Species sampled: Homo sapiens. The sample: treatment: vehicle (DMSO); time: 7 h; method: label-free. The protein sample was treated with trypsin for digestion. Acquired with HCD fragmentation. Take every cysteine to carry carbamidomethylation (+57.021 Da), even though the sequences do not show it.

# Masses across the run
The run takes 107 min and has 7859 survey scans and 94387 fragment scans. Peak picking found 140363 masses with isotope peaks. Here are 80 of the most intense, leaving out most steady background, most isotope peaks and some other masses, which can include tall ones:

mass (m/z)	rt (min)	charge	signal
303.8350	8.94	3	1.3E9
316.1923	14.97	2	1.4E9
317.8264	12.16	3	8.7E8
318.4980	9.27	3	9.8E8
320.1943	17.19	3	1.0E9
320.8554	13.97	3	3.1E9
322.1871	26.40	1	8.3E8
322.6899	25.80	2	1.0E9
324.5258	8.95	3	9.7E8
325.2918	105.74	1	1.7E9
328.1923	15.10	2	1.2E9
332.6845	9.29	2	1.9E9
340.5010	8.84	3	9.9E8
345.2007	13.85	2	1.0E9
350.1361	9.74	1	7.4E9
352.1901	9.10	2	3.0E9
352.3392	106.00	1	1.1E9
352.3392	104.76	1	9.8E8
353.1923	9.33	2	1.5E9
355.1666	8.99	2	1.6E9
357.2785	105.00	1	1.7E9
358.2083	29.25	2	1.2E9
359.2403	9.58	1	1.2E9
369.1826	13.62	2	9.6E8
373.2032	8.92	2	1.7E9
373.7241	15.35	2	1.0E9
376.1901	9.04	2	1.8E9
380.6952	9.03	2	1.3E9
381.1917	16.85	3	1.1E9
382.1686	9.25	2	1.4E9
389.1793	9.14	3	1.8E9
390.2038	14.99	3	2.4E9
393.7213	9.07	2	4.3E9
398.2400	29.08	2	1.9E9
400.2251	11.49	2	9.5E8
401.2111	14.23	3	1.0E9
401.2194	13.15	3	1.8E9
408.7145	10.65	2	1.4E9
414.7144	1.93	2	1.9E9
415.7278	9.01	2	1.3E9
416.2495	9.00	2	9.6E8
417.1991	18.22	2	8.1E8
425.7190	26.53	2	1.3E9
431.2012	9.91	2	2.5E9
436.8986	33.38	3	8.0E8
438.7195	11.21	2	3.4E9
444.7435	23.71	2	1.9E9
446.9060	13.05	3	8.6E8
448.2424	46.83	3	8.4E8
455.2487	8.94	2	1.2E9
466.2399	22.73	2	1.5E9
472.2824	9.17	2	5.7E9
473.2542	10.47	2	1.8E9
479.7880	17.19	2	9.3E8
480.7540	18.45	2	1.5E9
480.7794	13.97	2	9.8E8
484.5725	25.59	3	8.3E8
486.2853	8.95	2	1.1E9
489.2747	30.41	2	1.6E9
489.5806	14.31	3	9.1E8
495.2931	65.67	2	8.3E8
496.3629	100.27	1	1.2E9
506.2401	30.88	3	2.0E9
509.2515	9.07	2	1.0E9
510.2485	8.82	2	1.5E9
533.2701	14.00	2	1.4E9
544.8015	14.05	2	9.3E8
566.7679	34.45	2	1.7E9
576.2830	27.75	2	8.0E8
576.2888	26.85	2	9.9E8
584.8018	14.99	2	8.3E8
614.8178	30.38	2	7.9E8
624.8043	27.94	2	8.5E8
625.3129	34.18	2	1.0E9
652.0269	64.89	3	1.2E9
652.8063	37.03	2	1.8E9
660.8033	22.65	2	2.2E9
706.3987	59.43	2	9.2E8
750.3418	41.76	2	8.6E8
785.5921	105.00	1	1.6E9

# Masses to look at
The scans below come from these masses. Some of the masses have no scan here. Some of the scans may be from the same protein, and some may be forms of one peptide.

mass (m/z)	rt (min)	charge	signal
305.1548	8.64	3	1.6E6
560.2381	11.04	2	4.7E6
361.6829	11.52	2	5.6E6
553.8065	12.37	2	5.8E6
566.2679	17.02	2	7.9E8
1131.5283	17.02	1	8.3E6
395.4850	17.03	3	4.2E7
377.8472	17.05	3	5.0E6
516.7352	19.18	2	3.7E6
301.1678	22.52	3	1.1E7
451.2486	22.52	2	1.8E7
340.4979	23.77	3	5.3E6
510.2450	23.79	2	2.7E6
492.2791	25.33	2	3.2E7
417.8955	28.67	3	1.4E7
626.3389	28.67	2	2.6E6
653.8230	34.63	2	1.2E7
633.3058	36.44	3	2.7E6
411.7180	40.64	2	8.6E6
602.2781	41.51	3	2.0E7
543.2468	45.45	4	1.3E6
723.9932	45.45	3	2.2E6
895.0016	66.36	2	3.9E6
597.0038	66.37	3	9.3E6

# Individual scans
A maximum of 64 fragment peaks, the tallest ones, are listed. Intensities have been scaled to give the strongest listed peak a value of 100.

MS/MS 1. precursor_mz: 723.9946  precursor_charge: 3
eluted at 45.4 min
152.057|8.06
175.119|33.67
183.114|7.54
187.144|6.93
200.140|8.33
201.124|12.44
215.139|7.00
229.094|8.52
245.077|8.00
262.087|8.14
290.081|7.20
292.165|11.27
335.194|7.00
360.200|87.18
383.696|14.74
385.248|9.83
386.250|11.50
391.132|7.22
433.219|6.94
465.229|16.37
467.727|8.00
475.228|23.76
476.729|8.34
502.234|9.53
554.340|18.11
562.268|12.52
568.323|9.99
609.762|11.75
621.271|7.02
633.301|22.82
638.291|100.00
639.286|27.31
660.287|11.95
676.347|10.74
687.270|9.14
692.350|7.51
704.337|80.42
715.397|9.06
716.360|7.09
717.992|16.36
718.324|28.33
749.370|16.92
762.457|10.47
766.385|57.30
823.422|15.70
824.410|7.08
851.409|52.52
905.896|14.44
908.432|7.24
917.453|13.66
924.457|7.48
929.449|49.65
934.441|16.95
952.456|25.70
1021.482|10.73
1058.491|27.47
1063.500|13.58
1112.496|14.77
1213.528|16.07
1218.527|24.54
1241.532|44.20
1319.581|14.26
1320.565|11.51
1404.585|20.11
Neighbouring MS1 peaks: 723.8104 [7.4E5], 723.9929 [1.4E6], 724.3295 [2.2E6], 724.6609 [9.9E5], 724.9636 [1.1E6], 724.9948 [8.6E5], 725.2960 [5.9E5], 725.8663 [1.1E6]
Assigned peaks: y1 (175.119), y3 (360.200), y4 (475.228), y5 (638.291), y6 (766.385), y6^2+ (383.696), y7 (929.449), y7^2+ (465.229), y8 (1058.491), y9 (1218.527), y9^2+ (609.762), y10 (1319.581), y10^2+ (660.287), b3 (433.219), b4 (562.268), b5 (633.301), b6 (704.337), b7 (851.409), b8 (952.456), b8^2+ (476.729), b9 (1112.496), b10 (1241.532), b10^2+ (621.271), b11 (1404.585), b14^2+ (905.896), y6-NH3 (749.370), b8-H2O (934.441), b8-H2O^2+ (467.727), a6 (676.347), a8 (924.457), a10 (1213.528), precursor-H2O^3+ (717.992), precursor-NH3^3+ (718.324), int(TC) (262.087), int(CE) (290.081), int(YK) (292.165), int(TCE) (391.132)
Peptide call: RFEEAAFTCEYKYDGQR
Estimated probability: 99%
Other contenders: none close
From: DNA ligase 1 (LIG1, P18858)

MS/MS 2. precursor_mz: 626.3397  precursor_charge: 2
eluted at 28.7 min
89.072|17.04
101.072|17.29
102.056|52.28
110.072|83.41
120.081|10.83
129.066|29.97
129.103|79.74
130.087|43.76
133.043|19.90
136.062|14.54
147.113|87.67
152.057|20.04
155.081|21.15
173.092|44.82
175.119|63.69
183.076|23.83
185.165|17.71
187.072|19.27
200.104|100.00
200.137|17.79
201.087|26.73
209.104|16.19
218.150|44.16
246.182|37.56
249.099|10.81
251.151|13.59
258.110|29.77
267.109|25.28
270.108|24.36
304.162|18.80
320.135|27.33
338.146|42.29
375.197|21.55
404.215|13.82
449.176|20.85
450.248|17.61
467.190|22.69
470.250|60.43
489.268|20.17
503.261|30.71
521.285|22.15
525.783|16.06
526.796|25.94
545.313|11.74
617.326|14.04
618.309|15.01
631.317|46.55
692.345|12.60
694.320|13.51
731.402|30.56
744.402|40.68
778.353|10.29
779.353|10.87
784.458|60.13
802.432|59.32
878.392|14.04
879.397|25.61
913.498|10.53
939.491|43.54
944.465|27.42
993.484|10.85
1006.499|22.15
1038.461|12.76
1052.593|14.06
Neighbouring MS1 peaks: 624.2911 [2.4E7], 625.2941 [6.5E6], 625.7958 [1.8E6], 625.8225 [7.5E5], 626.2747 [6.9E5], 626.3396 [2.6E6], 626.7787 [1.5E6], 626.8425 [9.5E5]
Assigned peaks: y1 (147.113), y2 (246.182), y5 (489.268), y6 (618.309), y7 (731.402), y8 (802.432), y9 (939.491), y9^2+ (470.250), y10^2+ (526.796), b2 (200.104), b4 (450.248), b5 (521.285), b10 (1006.499), y1-H2O (129.103), y1-NH3 (130.087), b2-NH3 (183.076), Q immonium (101.072), E immonium (102.056), H immonium (110.072)
Peptide call: AQIHALEGGEVK
Estimated probability: 99%
Other contenders: none close
From: DNA ligase 1 (LIG1, P18858)

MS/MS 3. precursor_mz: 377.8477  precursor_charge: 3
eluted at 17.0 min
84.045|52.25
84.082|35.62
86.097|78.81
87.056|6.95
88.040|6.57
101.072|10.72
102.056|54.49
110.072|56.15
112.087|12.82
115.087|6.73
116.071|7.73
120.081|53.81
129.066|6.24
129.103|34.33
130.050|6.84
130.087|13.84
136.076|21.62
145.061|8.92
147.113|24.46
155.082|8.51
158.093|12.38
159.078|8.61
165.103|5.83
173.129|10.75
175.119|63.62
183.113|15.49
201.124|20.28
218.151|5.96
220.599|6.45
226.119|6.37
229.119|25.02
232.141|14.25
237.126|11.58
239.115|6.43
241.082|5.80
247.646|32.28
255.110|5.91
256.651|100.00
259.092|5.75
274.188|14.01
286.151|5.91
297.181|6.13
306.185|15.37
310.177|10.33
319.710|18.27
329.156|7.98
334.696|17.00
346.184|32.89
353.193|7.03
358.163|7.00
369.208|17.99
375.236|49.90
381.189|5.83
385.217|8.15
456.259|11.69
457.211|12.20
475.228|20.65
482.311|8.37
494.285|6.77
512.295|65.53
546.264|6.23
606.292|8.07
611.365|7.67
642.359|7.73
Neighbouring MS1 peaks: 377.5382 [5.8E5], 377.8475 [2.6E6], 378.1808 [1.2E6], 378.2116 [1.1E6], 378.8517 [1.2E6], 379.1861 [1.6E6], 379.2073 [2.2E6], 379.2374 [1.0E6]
Assigned peaks: y1 (175.119), y2 (232.141), y3 (346.184), y4 (475.228), y5 (546.264), b2 (229.119), y1-NH3 (158.093), y3-NH3 (329.156), b3-H2O (310.177), a1 (102.056), a2 (201.124), int(VEE) (358.163), E-H2O immonium (84.045), N immonium (87.056), R-NH3 immonium (112.087)
Peptide call: EVVEEAENGR
Estimated probability: 99%
Other contenders: none close
From: Prothymosin alpha (PTMA, P06454)

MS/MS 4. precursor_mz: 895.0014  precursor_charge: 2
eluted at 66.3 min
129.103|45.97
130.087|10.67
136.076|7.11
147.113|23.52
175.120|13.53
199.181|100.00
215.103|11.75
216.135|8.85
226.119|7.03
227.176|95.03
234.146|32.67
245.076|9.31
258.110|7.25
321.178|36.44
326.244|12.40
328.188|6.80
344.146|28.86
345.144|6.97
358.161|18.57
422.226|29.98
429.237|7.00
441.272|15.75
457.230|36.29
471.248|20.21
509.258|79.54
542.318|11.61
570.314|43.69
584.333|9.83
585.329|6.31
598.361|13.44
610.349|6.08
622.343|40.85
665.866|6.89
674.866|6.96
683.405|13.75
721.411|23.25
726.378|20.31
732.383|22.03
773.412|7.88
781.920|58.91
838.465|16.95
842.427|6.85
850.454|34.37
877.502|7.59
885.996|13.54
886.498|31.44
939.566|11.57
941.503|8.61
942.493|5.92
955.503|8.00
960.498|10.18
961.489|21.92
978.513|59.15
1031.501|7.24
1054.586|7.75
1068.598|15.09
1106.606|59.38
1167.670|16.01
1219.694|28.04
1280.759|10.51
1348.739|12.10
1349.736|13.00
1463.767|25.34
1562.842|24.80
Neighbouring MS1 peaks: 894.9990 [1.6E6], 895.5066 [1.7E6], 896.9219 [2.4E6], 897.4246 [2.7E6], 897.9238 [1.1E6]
Assigned peaks: y1 (147.113), y2 (234.146), y3 (321.178), y4 (422.226), y5 (509.258), y6 (622.343), y7 (721.411), y8 (850.454), y9 (978.513), y10 (1106.606), y11 (1219.694), y11^2+ (610.349), y12 (1348.739), y12^2+ (674.866), y13 (1463.767), y13^2+ (732.383), y14 (1562.842), y14^2+ (781.920), y15^2+ (838.465), b2 (227.176), b3 (326.244), b4 (441.272), b5 (570.314), b6 (683.405), b9 (1068.598), b10 (1167.670), b10^2+ (584.333), b11 (1280.759), y1-H2O (129.103), y1-NH3 (130.087), y2-H2O (216.135), y9-H2O (960.498), y9-NH3 (961.489), y12-H2O^2+ (665.866), y14-NH3^2+ (773.412), a2 (199.181), a5 (542.318), precursor-H2O^2+ (885.996), precursor-NH3^2+ (886.498), int(VD) (215.103), int(DE) (245.076), int(QE) (258.110), int(IVD) (328.188), int(VDE) (344.146), int(DEL) (358.161), int(EVIS) (429.237), int(IVDE) (457.230), y12 iso1 (1349.736)
Peptide call: IIVDELKQEVISTSSK
Estimated probability: 99%
Other contenders: none close
From: Small ribosomal subunit protein RACK1 (RACK1, P63244)

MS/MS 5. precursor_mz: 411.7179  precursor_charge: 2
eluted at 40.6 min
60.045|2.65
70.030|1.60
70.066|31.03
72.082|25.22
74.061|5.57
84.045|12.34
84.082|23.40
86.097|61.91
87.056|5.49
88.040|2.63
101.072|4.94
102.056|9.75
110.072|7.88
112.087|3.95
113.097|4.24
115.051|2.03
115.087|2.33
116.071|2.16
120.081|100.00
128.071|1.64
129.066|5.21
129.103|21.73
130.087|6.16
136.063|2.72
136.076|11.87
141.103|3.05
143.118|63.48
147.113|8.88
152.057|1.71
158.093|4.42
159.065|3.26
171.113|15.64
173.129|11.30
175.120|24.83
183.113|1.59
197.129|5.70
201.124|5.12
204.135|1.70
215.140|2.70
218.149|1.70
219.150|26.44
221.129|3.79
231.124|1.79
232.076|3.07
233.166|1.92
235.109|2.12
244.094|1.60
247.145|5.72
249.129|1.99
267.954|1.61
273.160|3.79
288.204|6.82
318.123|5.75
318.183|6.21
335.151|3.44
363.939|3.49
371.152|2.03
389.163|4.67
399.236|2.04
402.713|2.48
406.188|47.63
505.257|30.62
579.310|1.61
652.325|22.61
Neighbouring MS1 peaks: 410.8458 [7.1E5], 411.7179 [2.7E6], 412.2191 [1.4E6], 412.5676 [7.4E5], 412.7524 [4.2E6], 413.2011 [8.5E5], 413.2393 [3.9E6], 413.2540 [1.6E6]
Assigned peaks: y1 (175.120), y2 (335.151), y3 (406.188), y4 (505.257), y5 (652.325), b2 (171.113), b3 (318.183), y1-NH3 (158.093), y2-NH3 (318.123), y3-NH3 (389.163), a2 (143.118), precursor-H2O^2+ (402.713), int(FV-CO) (219.150), int(AC) (232.076), int(FV) (247.145), V immonium (72.082), L/I immonium (86.097), R-NH3 immonium (112.087), F immonium (120.081)
Peptide call: GLFVACR
Estimated probability: 99%
Other contenders: none close
From: DNA ligase 1 (LIG1, P18858)

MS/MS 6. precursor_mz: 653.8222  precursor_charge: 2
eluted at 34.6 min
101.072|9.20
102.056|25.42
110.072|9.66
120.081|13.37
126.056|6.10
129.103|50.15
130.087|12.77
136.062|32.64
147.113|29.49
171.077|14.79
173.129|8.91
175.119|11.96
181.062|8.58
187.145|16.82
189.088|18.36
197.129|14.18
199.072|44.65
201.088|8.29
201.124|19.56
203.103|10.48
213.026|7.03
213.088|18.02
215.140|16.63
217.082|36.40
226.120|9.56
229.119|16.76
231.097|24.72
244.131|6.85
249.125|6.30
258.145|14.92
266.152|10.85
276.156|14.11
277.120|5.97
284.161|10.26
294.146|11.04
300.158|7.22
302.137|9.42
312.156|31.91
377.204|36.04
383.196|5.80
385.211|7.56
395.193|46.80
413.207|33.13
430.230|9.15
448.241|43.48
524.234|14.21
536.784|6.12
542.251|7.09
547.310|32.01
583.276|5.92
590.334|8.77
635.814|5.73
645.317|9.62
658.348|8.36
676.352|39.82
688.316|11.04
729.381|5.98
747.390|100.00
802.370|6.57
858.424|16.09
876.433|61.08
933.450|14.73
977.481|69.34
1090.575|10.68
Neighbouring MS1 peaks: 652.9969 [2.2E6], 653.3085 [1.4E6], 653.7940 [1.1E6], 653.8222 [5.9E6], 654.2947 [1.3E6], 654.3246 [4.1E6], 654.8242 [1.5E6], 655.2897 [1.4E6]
Assigned peaks: y1 (147.113), y2 (276.156), y3 (377.204), y4 (448.241), y5 (547.310), y6 (676.352), y7 (747.390), y8 (876.433), y9 (977.481), b2 (217.082), y1-H2O (129.103), y1-NH3 (130.087), y2-H2O (258.145), y4-H2O (430.230), y6-H2O (658.348), y7-H2O (729.381), y8-H2O (858.424), y10-H2O^2+ (536.784), b2-H2O (199.072), b3-H2O (312.156), b4-H2O (413.207), b5-H2O (542.251), a1 (102.056), a2 (189.088), precursor-NH3^2+ (645.317), int(SL-CO) (173.129), int(LT-CO) (187.145), int(LT-H2O) (197.129), int(EA) (201.088), int(SL) (201.124), int(TE-CO) (203.103), int(TE-H2O) (213.088), int(LT) (215.140), int(EV) (229.119), int(TE) (231.097), int(AEV) (300.158), int(TEA) (302.137)
Peptide call: ESLTEAEVATEK
Estimated probability: 99%
Other contenders: none close
From: DNA ligase 1 (LIG1, P18858)

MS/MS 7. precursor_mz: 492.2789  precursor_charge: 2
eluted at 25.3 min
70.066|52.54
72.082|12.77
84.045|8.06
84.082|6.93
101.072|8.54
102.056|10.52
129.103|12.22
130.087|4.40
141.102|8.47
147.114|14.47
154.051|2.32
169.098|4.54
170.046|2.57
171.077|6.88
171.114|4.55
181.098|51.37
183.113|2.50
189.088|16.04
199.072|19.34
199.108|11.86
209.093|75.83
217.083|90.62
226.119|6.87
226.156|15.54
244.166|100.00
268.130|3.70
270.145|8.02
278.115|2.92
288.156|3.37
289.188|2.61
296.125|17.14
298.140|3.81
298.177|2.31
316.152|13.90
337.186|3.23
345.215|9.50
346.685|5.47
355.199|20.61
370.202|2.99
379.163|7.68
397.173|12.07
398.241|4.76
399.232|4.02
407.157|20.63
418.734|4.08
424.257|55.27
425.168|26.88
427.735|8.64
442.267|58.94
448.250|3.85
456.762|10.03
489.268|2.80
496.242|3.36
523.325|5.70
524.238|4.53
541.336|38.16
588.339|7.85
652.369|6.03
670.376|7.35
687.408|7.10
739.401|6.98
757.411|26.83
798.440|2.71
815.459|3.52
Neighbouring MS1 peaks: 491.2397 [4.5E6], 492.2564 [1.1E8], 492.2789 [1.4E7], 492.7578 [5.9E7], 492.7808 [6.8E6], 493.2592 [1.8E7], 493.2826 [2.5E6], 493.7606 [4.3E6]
Assigned peaks: y1 (147.114), y3 (289.188), y5 (489.268), y6 (588.339), y7 (687.408), y8 (815.459), y9^2+ (456.762), b2 (169.098), y1-H2O (129.103), y1-NH3 (130.087), y7-NH3 (670.376), y8-NH3 (798.440), y8-H2O^2+ (399.232), y9-NH3^2+ (448.250), a2 (141.102), P immonium (70.066), V immonium (72.082), E-H2O immonium (84.045), K-NH3 immonium (84.082), Q immonium (101.072), E immonium (102.056)
Peptide call: APQVVAEAAK
Estimated probability: 90%
Other contenders: none close
From: H/ACA ribonucleoprotein complex subunit DKC1 (DKC1, O60832)
Further peaks fit a co-eluting peptide: EPSEVPTPK, charge 2, m/z 492.26; its peaks: y2 (244.166), y3 (345.215), y4 (442.267), y5 (541.336), y7 (757.411)

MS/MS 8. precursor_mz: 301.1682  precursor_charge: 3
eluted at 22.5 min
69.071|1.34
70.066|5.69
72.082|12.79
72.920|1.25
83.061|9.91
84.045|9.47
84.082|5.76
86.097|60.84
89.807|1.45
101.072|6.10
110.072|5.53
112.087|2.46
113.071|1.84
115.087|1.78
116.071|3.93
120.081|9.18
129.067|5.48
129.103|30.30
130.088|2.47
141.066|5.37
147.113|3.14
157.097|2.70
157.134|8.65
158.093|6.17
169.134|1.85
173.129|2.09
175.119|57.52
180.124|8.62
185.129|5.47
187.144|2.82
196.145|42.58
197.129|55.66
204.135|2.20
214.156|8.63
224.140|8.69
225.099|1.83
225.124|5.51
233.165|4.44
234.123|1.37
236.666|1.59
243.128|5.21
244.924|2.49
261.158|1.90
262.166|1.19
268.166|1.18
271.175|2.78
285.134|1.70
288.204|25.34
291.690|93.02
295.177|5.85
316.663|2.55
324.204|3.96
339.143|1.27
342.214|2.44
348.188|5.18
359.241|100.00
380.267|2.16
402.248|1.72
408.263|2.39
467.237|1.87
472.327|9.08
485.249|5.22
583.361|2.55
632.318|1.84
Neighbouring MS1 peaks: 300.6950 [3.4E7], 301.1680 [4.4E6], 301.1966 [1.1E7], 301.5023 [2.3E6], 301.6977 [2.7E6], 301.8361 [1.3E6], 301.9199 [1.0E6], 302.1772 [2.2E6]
Assigned peaks: y1 (147.113), y2 (204.135), y3 (261.158), y4 (348.188), y5 (485.249), y5^2+ (243.128), y6 (632.318), y6^2+ (316.663), b2 (157.097), y1-NH3 (130.088), y5-H2O (467.237), y5-H2O^2+ (234.123), a2 (129.103), int(HSGG) (339.143), V immonium (72.082), K-NH3 immonium (84.082), L/I immonium (86.097), H immonium (110.072), F immonium (120.081)
Peptide call: GVLFHSGGK
Estimated probability: 99%
Other contenders: none close
From: Platelet-activating factor acetylhydrolase IB subunit beta (PAFAH1B1, P43034)

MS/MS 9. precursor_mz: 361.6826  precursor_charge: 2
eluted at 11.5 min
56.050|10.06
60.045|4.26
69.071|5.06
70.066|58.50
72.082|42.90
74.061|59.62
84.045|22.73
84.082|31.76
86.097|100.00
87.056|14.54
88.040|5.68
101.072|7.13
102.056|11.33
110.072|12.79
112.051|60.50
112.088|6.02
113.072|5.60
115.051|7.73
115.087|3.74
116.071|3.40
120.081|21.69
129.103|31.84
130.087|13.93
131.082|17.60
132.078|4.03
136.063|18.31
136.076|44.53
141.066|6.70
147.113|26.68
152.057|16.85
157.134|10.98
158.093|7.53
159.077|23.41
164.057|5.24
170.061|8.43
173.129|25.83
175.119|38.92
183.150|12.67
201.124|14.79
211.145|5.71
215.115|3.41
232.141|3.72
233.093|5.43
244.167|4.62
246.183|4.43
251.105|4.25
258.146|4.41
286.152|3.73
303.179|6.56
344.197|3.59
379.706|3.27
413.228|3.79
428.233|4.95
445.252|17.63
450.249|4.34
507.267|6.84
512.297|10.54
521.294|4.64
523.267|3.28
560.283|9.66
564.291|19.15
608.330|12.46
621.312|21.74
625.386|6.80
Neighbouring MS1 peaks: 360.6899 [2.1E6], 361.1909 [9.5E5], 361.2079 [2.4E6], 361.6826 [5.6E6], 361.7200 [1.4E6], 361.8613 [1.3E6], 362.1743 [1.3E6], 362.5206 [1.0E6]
Assigned peaks: y1 (175.119), y2 (303.179), y3 (450.249), y4 (507.267), y5 (564.291), y6 (621.312), b2 (159.077), y1-NH3 (158.093), y2-NH3 (286.152), b2-H2O (141.066), a1 (74.061), a2 (131.082), Q-NH3 immonium (84.045), Q immonium (101.072), R-NH3 immonium (112.088), F immonium (120.081)
Peptide call: TGGGFQR
Estimated probability: 99%
Other contenders: none close
From: Nuclear pore complex protein Nup205 (NUP205, Q92621)

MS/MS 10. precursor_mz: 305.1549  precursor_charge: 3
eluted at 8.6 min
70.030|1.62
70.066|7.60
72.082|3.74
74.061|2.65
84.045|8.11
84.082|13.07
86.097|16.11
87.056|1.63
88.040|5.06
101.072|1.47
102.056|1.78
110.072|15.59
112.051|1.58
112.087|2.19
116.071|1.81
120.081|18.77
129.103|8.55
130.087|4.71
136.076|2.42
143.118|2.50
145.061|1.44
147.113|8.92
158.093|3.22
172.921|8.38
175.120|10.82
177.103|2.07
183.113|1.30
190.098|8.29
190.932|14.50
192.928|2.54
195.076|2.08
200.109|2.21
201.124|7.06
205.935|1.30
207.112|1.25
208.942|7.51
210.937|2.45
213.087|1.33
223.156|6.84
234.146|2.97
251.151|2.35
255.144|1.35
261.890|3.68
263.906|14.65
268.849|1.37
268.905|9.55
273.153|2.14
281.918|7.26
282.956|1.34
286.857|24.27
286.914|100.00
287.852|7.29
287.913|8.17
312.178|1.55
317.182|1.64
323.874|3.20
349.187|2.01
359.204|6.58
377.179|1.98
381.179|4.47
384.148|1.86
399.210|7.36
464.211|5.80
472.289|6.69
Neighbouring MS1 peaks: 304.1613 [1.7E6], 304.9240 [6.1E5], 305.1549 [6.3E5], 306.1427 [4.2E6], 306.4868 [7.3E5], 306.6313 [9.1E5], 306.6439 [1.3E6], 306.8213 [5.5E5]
Assigned peaks: y1 (175.120), y2 (312.178), y3 (399.210), y3^2+ (200.109), y1-NH3 (158.093), b4-H2O (384.148), a1 (101.072), E-H2O immonium (84.045), L/I immonium (86.097), E immonium (102.056), H immonium (110.072), R-NH3 immonium (112.087)
Peptide call: QESGISHR
Estimated probability: 40%
Other contenders: none close
From: Regulator of nonsense transcripts 3B (UPF3B, Q9BZI7), if the peptide is right

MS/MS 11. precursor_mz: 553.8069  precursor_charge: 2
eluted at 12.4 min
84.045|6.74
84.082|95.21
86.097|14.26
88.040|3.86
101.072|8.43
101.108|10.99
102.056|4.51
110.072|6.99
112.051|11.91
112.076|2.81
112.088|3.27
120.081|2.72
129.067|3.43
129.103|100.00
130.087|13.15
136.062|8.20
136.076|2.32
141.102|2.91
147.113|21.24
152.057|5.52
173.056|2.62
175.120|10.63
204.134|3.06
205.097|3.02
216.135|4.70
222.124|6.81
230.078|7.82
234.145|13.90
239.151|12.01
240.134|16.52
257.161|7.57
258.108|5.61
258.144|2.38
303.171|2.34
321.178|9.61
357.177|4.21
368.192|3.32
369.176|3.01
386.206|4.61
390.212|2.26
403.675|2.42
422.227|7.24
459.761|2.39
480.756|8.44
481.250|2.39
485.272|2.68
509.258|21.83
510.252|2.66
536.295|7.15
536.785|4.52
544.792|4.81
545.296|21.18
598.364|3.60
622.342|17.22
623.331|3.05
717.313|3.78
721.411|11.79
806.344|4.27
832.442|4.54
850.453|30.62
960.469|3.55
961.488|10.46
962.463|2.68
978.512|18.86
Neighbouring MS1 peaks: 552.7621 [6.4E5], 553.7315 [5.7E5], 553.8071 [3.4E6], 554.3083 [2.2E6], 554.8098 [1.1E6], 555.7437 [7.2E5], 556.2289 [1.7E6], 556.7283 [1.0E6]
Relative to scan 4, this peptide measures about 682.39 Da lighter. Shared peaks include that scan's y2, y3, y4, y5, y6, y7, y8 and y9. Shifted by that mass: scan 4's b9 to 386.206 (b3 here), b10 to 485.272 (b4 here).
Assigned peaks: y1 (147.113), y2 (234.145), y3 (321.178), y4 (422.227), y5 (509.258), y6 (622.342), y7 (721.411), y8 (850.453), y9 (978.512), b2 (257.161), b3 (386.206), b4 (485.272), b9^2+ (480.756), y1-H2O (129.103), y1-NH3 (130.087), y2-H2O (216.135), y8-H2O (832.442), y9-NH3 (961.488), y9-NH3^2+ (481.250), b2-H2O (239.151), b2-NH3 (240.134), b3-H2O (368.192), b3-NH3 (369.176), a1 (101.108), precursor-NH3^2+ (545.296), int(QE) (258.108), int(QEV) (357.177), E-H2O immonium (84.045), K-NH3 immonium (84.082), L/I immonium (86.097), Q immonium (101.072), E immonium (102.056)
Peptide call: KQEVISTSSK
Estimated probability: 99%
Other contenders: none close
From: Small ribosomal subunit protein RACK1 (RACK1, P63244)

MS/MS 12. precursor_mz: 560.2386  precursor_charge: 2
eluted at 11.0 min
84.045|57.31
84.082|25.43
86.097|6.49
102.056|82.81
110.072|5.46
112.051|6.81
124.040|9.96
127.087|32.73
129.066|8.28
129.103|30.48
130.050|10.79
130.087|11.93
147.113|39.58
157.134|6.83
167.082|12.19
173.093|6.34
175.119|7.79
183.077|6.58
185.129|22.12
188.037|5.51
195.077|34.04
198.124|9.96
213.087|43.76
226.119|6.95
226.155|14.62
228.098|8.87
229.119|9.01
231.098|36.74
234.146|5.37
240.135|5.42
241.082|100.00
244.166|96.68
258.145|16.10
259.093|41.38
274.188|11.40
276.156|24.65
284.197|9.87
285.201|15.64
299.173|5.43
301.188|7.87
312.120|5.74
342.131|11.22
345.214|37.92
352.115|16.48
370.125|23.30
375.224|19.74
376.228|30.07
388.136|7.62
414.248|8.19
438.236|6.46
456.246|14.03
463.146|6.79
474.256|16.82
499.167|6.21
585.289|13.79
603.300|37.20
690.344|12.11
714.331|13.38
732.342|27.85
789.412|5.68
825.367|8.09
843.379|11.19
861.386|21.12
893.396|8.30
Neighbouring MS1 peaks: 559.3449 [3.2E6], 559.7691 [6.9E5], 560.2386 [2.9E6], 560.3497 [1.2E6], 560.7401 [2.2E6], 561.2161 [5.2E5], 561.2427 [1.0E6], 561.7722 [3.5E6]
Assigned peaks: y1 (147.113), y2 (244.166), y3 (345.214), y4 (474.256), y5 (603.300), y6 (732.342), y7 (861.386), b2 (259.093), b3 (388.136), y1-H2O (129.103), y1-NH3 (130.087), y2-H2O (226.155), y4-H2O (456.246), y4-NH3^2+ (229.119), y5-H2O (585.289), y6-H2O (714.331), y7-H2O (843.379), b2-H2O (241.082), b3-H2O (370.125), b4-H2O (499.167), a1 (102.056), a2 (231.098), E-H2O immonium (84.045), K-NH3 immonium (84.082)
Peptide call: EEEEEETPK
Estimated probability: 99%
Other contenders: none close
From: DNA ligase 1 (LIG1, P18858)

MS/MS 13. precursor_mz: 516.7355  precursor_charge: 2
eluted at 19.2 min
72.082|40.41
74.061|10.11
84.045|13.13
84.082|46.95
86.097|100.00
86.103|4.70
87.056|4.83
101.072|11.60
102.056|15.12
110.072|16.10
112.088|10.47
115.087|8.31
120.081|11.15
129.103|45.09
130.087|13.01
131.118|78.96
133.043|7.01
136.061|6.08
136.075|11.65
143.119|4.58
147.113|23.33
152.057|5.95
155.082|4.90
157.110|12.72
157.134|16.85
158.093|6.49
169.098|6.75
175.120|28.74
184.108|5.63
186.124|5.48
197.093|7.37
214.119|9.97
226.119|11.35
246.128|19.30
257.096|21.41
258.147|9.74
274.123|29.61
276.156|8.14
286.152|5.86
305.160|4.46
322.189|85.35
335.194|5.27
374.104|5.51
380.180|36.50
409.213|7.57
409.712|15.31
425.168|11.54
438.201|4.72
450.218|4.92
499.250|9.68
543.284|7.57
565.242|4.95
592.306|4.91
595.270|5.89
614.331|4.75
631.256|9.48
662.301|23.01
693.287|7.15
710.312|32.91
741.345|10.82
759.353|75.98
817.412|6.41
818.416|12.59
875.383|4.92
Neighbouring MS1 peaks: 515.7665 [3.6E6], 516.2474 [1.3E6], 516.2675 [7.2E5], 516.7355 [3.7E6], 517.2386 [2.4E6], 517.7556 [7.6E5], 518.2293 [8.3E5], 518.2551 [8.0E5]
Assigned peaks: y1 (147.113), y3 (335.194), y4 (450.218), y5 (565.242), y6 (662.301), y7 (759.353), y7^2+ (380.180), b2 (274.123), y1-H2O (129.103), y1-NH3 (130.087), y7-H2O (741.345), a2 (246.128), int(PPDD) (425.168), T immonium (74.061), K-NH3 immonium (84.082), L/I immonium (86.097), C(cam) immonium (133.043)
Peptide call: LCPPDDSTK
Estimated probability: 99%
Other contenders: none close
From: Regulator of nonsense transcripts 3B (UPF3B, Q9BZI7)

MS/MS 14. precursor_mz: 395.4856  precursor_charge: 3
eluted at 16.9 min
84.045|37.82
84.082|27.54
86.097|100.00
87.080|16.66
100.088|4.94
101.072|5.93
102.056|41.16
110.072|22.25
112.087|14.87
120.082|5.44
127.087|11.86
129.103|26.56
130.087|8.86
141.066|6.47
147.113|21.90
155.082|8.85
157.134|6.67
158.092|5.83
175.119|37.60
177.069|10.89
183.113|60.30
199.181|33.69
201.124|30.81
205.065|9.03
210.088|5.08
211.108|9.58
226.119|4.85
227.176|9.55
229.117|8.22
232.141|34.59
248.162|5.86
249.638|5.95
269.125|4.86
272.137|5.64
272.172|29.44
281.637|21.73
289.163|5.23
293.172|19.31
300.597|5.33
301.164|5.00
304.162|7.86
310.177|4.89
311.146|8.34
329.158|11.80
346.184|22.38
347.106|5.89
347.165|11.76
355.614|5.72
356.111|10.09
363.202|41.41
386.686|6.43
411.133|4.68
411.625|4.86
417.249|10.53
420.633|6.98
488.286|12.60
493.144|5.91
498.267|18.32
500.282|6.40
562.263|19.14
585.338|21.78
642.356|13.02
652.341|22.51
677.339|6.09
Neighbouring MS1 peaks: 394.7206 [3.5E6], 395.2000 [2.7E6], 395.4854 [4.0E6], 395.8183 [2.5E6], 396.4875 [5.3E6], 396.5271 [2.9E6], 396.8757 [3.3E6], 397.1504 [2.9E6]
Assigned peaks: y1 (175.119), y2 (232.141), y3 (346.184), b2 (229.117), y1-NH3 (158.092), y3-NH3 (329.158), y6-H2O^2+ (355.614), b2-H2O (211.108), b3-H2O (310.177), a1 (102.056), a2 (201.124), E-H2O immonium (84.045), R-NH3 immonium (112.087)
Peptide call: EVVEEAENGR + an iron(III) ion in place of three protons (+52.911 Da) (site open)
Estimated probability: 40%
Other contenders: none close
From: Prothymosin alpha (PTMA, P06454), if the peptide is right

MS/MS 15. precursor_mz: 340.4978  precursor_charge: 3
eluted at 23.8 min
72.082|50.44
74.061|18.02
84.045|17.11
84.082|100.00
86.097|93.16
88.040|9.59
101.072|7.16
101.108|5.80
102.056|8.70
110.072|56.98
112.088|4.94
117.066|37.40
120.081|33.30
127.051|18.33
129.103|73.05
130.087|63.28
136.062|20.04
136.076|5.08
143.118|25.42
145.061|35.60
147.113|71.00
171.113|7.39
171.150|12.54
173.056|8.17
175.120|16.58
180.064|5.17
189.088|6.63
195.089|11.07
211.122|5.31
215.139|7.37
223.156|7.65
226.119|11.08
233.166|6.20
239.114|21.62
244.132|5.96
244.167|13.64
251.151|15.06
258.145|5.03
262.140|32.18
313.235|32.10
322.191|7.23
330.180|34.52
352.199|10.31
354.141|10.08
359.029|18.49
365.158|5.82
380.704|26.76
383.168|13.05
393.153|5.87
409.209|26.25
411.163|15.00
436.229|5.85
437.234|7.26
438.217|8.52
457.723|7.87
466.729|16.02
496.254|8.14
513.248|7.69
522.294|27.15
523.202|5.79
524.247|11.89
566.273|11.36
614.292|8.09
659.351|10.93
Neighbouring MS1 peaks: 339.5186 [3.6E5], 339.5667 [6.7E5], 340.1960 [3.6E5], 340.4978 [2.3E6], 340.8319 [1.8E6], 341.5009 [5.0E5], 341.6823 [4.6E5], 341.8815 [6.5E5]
Assigned peaks: y1 (147.113), y1^2+ (74.061), y2 (262.140), y3 (409.209), y4 (522.294), y5 (659.351), y5^2+ (330.180), y6^2+ (380.704), y7^2+ (438.217), y8^2+ (466.729), b2 (145.061), y1-H2O (129.103), y1-NH3 (130.087), y2-H2O (244.132), y8-H2O^2+ (457.723), b2-H2O (127.051), a2 (117.066), int(GD) (173.056), int(HL-CO) (223.156), int(TH) (239.114), int(HL) (251.151), int(THL) (352.199), int(DTH) (354.141), int(GDTH) (411.163), int(HLFD) (513.248), K-NH3 immonium (84.082), L/I immonium (86.097), D immonium (88.040), K immonium (101.108), H immonium (110.072), F immonium (120.081)
Peptide call: SGDTHLFDK
Estimated probability: 99%
Other contenders: none close
From: Phosphatidylinositol-3,5-bisphosphate 3-phosphatase MTMR14 (MTMR14, Q8NCE2)

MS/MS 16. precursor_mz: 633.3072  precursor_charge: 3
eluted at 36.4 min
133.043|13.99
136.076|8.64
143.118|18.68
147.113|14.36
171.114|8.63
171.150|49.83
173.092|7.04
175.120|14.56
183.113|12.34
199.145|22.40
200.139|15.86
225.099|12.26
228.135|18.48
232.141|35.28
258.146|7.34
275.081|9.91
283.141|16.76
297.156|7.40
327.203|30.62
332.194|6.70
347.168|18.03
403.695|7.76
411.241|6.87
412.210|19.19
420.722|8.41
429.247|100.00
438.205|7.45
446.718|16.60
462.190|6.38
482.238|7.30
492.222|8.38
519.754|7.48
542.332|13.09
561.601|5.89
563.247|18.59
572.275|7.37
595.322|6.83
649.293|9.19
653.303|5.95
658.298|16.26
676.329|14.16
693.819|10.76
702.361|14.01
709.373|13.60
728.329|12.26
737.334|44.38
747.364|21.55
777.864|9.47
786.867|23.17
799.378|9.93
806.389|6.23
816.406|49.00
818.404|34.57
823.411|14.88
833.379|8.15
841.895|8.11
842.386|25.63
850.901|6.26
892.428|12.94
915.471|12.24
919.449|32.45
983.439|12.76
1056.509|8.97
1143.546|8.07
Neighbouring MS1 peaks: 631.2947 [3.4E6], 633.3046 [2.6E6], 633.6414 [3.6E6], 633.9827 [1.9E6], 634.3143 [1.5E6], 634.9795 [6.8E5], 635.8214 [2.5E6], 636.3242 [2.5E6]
Assigned peaks: y1 (147.113), y3 (332.194), y4 (429.247), y5 (542.332), y6 (702.361), y7 (816.406), y8 (915.471), b2 (171.114), b3 (258.146), b5 (482.238), b6 (595.322), b8 (823.411), b8^2+ (412.210), b9 (983.439), b9^2+ (492.222), y7-NH3 (799.378), b8-NH3 (806.389), b8-NH3^2+ (403.695), a2 (143.118), int(PGQ) (283.141), C(cam) immonium (133.043)
Peptide call: AVSHSLNNCVNCLPGQK
Estimated probability: 99%
Other contenders: none close
From: Talin-2 (TLN2, Q9Y4G6)
Further peaks fit a co-eluting peptide: VVQVSAGDSHTAALTDDGR, charge 3, m/z 633.65; its peaks: y1 (175.120), b2 (199.145), y2 (232.141), b3 (327.203), y3 (347.168), y5 (563.247), y6 (676.329), y7 (747.364), y8 (818.404), y9 (919.449), y10 (1056.509), y11 (1143.546)

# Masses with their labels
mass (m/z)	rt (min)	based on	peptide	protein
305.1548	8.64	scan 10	QESGISHR (only a guess)	UPF3B, if the peptide is right
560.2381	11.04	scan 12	EEEEEETPK	LIG1
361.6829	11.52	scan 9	TGGGFQR	NUP205
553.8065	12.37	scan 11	KQEVISTSSK	RACK1
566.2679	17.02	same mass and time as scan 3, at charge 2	EVVEEAENGR	PTMA
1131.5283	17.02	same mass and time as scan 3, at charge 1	EVVEEAENGR	PTMA
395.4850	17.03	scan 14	EVVEEAENGR, carrying an iron(III) ion in place of three protons (+52.911 Da) at an undetermined site (only a guess)	PTMA, if the peptide is right
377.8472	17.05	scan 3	EVVEEAENGR	PTMA
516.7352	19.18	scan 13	LCPPDDSTK	UPF3B
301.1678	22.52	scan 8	GVLFHSGGK	PAFAH1B1
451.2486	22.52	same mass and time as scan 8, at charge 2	GVLFHSGGK	PAFAH1B1
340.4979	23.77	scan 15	SGDTHLFDK	MTMR14
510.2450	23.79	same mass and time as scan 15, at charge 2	SGDTHLFDK	MTMR14
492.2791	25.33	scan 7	APQVVAEAAK	DKC1
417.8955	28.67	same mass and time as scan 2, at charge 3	AQIHALEGGEVK	LIG1
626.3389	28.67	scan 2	AQIHALEGGEVK	LIG1
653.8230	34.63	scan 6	ESLTEAEVATEK	LIG1
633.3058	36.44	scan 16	AVSHSLNNCVNCLPGQK	TLN2
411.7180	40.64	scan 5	GLFVACR	LIG1
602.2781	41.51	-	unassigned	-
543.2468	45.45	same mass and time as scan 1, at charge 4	RFEEAAFTCEYKYDGQR	LIG1
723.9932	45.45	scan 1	RFEEAAFTCEYKYDGQR	LIG1
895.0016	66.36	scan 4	IIVDELKQEVISTSSK	RACK1
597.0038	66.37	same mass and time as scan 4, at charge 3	IIVDELKQEVISTSSK	RACK1

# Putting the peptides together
- Scans 1, 2, 5, 6 and 12: 5 peptides of DNA ligase 1 (LIG1, P18858). These scans cover residues 153-173, 429-435 and 557-585 of its 919 residues.
- Scans 4 and 11: 2 peptides of Small ribosomal subunit protein RACK1 (RACK1, P63244). These scans cover residues 265-280 of its 317 residues.